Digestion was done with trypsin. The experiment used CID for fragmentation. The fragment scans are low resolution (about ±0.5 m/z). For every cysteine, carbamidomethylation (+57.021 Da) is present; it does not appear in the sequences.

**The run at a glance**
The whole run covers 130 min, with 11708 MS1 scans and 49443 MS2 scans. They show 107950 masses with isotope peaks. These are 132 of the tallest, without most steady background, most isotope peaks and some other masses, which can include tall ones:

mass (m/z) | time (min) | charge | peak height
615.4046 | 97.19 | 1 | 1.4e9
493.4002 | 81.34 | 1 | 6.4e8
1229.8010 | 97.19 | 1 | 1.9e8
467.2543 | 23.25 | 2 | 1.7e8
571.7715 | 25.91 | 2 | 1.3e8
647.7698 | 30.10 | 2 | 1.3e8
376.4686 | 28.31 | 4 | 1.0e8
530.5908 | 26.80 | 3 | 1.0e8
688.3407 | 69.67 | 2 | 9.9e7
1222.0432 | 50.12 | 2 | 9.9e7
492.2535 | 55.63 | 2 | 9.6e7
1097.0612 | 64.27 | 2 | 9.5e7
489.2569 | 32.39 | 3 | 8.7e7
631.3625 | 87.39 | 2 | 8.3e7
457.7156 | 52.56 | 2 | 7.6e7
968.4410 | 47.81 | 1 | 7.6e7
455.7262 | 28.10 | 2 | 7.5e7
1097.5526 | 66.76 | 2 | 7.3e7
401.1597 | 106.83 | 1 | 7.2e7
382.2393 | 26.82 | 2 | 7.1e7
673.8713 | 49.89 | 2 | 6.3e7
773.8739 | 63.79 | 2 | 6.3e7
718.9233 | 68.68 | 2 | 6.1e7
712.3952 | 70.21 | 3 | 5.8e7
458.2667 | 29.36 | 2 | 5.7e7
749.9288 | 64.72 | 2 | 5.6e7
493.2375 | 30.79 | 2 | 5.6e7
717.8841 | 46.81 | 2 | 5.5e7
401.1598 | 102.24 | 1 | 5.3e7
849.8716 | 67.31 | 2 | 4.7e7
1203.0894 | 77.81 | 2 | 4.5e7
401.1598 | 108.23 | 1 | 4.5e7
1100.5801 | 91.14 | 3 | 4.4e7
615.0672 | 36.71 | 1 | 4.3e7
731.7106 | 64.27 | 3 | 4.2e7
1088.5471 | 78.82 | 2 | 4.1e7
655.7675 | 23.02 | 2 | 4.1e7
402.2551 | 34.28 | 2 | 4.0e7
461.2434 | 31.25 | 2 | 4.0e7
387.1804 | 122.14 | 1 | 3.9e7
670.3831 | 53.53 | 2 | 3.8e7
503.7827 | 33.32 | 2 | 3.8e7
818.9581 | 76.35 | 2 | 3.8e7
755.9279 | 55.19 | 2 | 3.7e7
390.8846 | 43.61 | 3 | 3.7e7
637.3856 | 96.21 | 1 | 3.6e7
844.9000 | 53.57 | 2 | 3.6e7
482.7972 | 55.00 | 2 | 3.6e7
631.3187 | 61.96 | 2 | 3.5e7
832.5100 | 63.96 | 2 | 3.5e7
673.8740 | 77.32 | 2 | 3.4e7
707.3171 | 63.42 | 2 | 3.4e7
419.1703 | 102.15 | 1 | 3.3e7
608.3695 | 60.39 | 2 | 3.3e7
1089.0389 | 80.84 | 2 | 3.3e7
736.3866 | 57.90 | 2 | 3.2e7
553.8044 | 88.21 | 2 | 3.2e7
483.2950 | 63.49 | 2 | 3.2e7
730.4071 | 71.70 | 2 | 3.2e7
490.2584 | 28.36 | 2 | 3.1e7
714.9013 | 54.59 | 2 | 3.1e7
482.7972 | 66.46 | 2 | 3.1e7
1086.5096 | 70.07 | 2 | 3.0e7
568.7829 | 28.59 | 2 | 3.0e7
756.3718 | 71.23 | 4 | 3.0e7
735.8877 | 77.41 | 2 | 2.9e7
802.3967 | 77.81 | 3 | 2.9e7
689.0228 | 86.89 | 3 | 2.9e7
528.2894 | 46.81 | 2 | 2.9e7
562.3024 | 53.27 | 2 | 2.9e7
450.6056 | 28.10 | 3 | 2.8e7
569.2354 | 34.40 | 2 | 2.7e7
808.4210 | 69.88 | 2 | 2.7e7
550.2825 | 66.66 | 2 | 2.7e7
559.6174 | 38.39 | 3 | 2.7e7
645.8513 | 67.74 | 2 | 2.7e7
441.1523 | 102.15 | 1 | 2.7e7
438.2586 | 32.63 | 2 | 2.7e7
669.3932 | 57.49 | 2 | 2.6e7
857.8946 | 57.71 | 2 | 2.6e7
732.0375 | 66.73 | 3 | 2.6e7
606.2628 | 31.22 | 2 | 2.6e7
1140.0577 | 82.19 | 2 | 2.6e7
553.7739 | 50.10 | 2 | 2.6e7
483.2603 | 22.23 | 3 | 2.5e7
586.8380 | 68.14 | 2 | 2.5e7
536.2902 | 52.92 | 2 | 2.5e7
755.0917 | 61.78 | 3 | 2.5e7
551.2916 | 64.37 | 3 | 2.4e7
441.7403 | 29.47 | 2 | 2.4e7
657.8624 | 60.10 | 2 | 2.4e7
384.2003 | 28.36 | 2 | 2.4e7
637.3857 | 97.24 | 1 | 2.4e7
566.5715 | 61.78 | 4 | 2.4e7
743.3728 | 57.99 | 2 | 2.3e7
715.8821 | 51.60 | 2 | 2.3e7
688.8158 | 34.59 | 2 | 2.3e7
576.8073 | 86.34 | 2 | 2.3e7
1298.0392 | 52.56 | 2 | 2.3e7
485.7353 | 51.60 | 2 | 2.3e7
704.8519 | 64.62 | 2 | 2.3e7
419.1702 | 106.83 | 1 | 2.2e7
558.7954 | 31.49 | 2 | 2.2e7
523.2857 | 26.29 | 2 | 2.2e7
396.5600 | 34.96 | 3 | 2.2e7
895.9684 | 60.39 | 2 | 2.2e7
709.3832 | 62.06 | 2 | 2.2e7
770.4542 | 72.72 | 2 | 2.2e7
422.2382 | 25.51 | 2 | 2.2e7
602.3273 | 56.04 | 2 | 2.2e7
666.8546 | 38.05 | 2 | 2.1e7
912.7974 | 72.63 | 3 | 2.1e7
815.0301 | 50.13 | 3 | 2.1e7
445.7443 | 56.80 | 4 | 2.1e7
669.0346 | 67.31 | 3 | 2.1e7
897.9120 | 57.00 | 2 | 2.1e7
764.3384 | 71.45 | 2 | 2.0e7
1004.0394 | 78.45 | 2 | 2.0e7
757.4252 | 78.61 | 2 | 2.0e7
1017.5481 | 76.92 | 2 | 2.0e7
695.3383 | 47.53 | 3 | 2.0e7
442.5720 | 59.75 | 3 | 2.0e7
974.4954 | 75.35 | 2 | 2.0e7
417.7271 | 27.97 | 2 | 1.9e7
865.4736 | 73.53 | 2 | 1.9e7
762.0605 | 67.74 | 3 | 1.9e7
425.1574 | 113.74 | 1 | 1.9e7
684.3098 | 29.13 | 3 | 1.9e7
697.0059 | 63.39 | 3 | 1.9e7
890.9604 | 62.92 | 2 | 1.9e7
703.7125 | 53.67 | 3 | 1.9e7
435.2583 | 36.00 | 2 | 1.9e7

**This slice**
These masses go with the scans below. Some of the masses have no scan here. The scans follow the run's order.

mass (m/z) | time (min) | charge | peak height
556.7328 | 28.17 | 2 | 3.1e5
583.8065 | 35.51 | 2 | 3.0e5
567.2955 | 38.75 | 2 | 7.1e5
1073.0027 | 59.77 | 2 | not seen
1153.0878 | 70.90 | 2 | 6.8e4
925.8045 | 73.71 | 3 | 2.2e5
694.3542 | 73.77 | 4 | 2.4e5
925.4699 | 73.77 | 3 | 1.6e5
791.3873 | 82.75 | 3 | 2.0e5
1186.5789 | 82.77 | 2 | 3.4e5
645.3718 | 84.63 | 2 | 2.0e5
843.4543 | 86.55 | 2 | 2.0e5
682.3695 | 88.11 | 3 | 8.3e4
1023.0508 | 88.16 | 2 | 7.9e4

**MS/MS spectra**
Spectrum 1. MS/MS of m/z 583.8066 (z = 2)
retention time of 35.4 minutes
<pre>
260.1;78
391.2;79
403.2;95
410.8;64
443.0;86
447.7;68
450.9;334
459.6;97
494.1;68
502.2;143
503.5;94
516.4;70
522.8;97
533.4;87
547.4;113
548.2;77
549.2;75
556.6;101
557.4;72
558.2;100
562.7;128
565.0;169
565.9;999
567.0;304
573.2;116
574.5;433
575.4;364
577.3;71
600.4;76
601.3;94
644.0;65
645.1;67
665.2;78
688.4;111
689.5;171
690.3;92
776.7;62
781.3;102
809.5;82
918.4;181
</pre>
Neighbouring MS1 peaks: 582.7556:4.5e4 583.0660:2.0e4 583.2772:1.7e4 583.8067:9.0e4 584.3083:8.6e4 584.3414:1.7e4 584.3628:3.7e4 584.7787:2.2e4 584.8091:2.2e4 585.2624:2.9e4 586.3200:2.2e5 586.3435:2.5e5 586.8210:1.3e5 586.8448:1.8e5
Peaks accounted for: 403.2 -> y3; 502.2 -> y4; 601.3 -> y5; 688.4 -> y6; 918.4 -> y8; 459.6 -> y8++; 665.2 -> b6; 450.9 -> y8-H2O++; 574.5 -> prec-H2O++
Candidates: {"FTTESVVVER": "secure"}

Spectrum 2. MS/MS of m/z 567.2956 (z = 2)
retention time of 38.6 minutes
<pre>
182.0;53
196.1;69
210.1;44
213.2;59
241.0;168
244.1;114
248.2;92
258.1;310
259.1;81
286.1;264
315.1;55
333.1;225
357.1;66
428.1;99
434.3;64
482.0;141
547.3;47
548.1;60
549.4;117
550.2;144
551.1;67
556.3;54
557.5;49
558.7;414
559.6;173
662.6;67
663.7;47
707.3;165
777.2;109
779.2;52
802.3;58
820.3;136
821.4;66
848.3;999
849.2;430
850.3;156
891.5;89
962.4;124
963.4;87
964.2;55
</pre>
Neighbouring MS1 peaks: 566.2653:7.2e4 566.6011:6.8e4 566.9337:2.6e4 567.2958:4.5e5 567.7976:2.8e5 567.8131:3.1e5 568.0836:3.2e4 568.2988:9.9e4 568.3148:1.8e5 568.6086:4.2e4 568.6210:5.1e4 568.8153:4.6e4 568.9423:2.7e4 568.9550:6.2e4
Peaks accounted for: 248.2 -> y2; 777.2 -> y7; 848.3 -> y8; 286.1 -> b2; 357.1 -> b3; 557.5 -> y5-H2O; 258.1 -> a2; 558.7 -> prec-H2O++; 849.2 -> y8 isotope
Candidates: {"WVADSDVITK": "uncertain"}

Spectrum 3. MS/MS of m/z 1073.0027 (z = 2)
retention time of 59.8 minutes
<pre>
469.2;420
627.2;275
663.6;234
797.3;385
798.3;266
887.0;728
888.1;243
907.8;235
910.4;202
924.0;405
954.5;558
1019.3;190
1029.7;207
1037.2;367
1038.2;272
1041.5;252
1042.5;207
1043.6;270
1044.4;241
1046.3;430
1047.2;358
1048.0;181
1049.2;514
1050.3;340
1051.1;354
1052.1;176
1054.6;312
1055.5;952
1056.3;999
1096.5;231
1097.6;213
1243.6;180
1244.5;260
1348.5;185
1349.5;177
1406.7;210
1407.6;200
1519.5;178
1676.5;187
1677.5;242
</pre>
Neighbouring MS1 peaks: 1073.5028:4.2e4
Peaks accounted for: 469.2 -> y4; 627.2 -> y6; 797.3 -> y8; 910.4 -> y9; 1096.5 -> y11; 1243.6 -> y12; 1406.7 -> y13; 1049.2 -> b8; 1348.5 -> b11; 1676.5 -> b15; 1050.3 -> b8 isotope; 1349.5 -> b11 isotope; 1407.6 -> y13 isotope; 1677.5 -> b15 isotope
Candidates: {"NYM(ox)DAQYFGEIGIGTPPQK": "probable"}

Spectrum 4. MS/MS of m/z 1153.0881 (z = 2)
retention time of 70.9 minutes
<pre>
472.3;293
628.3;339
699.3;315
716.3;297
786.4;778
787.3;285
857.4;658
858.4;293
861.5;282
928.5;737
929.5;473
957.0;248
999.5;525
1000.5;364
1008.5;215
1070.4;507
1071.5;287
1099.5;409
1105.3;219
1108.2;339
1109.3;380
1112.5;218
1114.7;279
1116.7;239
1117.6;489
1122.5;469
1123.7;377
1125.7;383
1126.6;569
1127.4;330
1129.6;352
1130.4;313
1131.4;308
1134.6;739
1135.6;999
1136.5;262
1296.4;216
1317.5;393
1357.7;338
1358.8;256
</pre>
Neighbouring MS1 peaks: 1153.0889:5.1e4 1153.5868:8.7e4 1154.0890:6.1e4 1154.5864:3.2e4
Peaks accounted for: 472.3 -> y4; 628.3 -> y6; 699.3 -> y7; 786.4 -> y8; 857.4 -> y9; 928.5 -> y10; 999.5 -> y11; 1070.4 -> y12; 1357.7 -> y15; 787.3 -> y8 isotope; 858.4 -> y9 isotope; 929.5 -> y10 isotope; 1000.5 -> y11 isotope; 1071.5 -> y12 isotope; 1358.8 -> y15 isotope
Candidates: {"SFIEVNEEGTEAAAASAGVIALR": "probable"}

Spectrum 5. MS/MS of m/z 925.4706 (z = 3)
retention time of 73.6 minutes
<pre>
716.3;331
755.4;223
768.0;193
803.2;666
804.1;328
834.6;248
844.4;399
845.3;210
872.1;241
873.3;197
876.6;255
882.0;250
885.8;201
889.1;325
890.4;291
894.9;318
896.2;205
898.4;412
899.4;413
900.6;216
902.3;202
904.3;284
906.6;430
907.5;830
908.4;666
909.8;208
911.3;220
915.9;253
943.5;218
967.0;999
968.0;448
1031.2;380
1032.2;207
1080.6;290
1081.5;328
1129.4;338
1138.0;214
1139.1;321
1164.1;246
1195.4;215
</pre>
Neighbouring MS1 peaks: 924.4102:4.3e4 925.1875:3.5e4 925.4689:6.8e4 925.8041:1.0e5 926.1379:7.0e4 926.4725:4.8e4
Peaks accounted for: 716.3 -> y6; 844.4 -> y7; 943.5 -> y8; 967.0 -> y16++; 1031.2 -> y17++; 1080.6 -> y18++; 1138.0 -> y19++; 768.0 -> y13++ or b20+++; 834.6 -> y21+++ or b22+++; 845.3 -> y7 isotope
Candidates: {"SSVLLDVKPWDDETDMVKLEEAVR": "probable"}

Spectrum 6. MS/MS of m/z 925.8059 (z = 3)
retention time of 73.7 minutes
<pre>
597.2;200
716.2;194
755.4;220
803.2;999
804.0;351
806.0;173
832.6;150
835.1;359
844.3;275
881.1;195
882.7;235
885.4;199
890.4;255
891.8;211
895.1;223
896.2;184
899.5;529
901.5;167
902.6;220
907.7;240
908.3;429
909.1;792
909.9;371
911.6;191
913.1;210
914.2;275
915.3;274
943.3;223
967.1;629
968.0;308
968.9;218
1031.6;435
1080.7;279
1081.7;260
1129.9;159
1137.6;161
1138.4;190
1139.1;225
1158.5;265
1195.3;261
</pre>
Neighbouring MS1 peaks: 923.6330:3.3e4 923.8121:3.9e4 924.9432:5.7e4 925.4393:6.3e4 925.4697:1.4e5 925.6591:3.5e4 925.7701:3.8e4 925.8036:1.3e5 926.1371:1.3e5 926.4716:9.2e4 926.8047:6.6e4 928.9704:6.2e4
Peaks accounted for: 844.3 -> y7; 967.1 -> y16++; 1080.7 -> y18++; 1138.4 -> y19++; 911.6 -> a9
Candidates: {"SSVLLDVKPWDDETDMVKLEEAVR via the M+1 peak": "favoured"}

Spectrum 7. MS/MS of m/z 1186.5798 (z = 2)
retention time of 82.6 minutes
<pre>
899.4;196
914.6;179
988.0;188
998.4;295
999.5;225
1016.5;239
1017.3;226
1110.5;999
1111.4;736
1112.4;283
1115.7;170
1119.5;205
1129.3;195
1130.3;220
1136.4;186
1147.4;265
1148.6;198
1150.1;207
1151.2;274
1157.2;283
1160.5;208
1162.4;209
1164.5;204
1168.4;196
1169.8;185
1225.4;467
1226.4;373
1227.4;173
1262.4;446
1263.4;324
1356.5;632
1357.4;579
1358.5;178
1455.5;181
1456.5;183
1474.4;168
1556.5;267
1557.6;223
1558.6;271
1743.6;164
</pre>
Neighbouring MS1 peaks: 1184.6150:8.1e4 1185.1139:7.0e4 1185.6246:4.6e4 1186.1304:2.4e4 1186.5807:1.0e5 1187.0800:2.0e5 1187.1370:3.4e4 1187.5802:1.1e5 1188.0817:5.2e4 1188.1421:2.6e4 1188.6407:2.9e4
Peaks accounted for: 1110.5 -> y9; 1225.4 -> y10; 1356.5 -> y11; 1455.5 -> y12; 1556.5 -> y13; 1016.5 -> b10; 1147.4 -> b11; 1262.4 -> b12; 899.4 -> b9-H2O; 998.4 -> b10-H2O; 1129.3 -> b11-H2O; 1130.3 -> b11-NH3; 999.5 -> b10-H2O isotope; 1111.4 -> y9 isotope; 1226.4 -> y10 isotope; 1263.4 -> b12 isotope; 1357.4 -> y11 isotope; 1456.5 -> y12 isotope; 1557.6 -> y13 isotope
Candidates: {"GLLQFAGETVMDPYAQFEVEK": "probable"}

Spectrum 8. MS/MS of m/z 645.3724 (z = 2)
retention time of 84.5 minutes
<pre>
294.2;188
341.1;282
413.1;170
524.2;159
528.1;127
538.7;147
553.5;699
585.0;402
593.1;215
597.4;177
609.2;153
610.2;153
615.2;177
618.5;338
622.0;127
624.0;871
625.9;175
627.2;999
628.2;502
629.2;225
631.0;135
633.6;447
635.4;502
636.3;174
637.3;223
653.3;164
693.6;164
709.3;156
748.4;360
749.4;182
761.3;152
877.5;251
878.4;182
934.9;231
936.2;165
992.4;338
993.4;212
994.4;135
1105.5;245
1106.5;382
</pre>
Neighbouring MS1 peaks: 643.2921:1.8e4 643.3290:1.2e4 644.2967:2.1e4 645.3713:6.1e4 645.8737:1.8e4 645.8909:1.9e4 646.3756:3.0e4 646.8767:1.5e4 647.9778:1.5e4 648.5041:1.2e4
Peaks accounted for: 294.2 -> y2; 635.4 -> y5; 748.4 -> y6; 877.5 -> y7; 992.4 -> y8; 1105.5 -> y9; 553.5 -> y9++; 413.1 -> b4; 524.2 -> b5-H2O; 749.4 -> y6 isotope; 878.4 -> y7 isotope; 993.4 -> y8 isotope
Candidates: {"LALDELDILFK": "secure"}

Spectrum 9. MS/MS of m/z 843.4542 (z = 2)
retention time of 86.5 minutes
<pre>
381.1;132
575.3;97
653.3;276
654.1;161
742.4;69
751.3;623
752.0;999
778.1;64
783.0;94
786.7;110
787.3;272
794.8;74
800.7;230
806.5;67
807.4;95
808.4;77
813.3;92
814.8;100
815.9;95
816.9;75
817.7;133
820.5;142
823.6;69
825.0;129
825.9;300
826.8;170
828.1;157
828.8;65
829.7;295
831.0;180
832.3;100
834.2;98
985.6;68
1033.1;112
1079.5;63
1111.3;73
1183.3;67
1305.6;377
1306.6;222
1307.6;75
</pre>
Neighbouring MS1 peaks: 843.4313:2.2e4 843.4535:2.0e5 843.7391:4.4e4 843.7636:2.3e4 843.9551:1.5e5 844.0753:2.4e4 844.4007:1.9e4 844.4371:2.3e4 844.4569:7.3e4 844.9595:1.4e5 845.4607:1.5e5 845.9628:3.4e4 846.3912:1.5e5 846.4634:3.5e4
Peaks accounted for: 575.3 -> y5; 1079.5 -> y9; 1305.6 -> y11; 653.3 -> y11++; 751.3 -> y13++; 787.3 -> y14++; 381.1 -> b4; 1111.3 -> b10; 742.4 -> y13-H2O++; 778.1 -> y14-H2O++; 807.4 -> a8; 1306.6 -> y11 isotope
Candidates: {"(ac)-AAPVPEVEYLDVLTK": "probable"}

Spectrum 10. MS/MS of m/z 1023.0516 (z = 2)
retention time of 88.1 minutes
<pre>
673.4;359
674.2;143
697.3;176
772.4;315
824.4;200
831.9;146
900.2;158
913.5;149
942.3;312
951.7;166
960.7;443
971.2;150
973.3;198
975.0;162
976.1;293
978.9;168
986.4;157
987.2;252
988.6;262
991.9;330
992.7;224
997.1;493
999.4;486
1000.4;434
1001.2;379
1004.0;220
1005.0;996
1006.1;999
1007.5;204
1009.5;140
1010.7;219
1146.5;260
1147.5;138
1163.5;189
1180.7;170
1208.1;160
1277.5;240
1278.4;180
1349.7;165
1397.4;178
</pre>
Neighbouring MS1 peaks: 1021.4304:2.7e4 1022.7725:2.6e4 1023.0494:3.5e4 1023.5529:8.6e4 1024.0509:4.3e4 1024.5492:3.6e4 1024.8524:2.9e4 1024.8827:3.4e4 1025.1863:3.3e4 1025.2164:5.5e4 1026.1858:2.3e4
Peaks accounted for: 673.4 -> y6; 772.4 -> y7; 942.3 -> y9; 999.4 -> y10; 1146.5 -> y11; 1277.5 -> y12; 824.4 -> y16++; 697.3 -> b7; 674.2 -> y6 isotope; 1147.5 -> y11 isotope; 1278.4 -> y12 isotope
Candidates: {"AVLNPMAAMFGGIVGQEVLK": "probable"}

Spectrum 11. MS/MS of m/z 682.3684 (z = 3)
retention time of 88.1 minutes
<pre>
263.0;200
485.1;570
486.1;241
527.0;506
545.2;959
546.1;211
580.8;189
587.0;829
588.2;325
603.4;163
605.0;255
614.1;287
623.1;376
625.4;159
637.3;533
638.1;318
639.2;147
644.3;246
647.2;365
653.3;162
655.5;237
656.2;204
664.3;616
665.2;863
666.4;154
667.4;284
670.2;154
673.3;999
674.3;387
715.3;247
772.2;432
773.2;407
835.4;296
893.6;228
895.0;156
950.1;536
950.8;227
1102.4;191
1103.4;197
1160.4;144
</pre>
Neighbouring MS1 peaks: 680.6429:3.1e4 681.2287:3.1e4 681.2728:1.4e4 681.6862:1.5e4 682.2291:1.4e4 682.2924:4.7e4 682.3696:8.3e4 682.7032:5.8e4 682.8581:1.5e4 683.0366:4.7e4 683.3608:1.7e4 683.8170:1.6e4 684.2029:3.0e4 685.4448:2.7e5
Peaks accounted for: 673.3 -> y6; 772.2 -> y7; 1103.4 -> b11; 1160.4 -> b12; 580.8 -> b12++; 637.3 -> b13++; 715.3 -> b15++; 893.6 -> b18++; 950.1 -> b19++; 655.5 -> y6-H2O; 674.3 -> y6 isotope
Candidates: {"AVLNPMAAMFGGIVGQEVLK": "probable"}

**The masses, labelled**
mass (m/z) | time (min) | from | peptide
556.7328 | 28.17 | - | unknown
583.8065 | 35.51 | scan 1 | FTTESVVVER
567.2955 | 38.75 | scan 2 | WVADSDVITK (uncertain)
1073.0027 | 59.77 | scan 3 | NYM(ox)DAQYFGEIGIGTPPQK
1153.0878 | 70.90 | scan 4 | SFIEVNEEGTEAAAASAGVIALR
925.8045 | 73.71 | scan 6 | SSVLLDVKPWDDETDMVKLEEAVR via the M+1 peak (uncertain)
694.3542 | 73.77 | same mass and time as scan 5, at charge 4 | SSVLLDVKPWDDETDMVKLEEAVR
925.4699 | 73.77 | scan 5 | SSVLLDVKPWDDETDMVKLEEAVR
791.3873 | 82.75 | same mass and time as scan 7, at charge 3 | GLLQFAGETVMDPYAQFEVEK
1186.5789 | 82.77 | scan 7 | GLLQFAGETVMDPYAQFEVEK
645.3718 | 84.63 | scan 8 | LALDELDILFK
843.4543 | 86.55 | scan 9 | (ac)-AAPVPEVEYLDVLTK
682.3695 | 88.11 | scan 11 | AVLNPMAAMFGGIVGQEVLK
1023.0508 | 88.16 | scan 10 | AVLNPMAAMFGGIVGQEVLK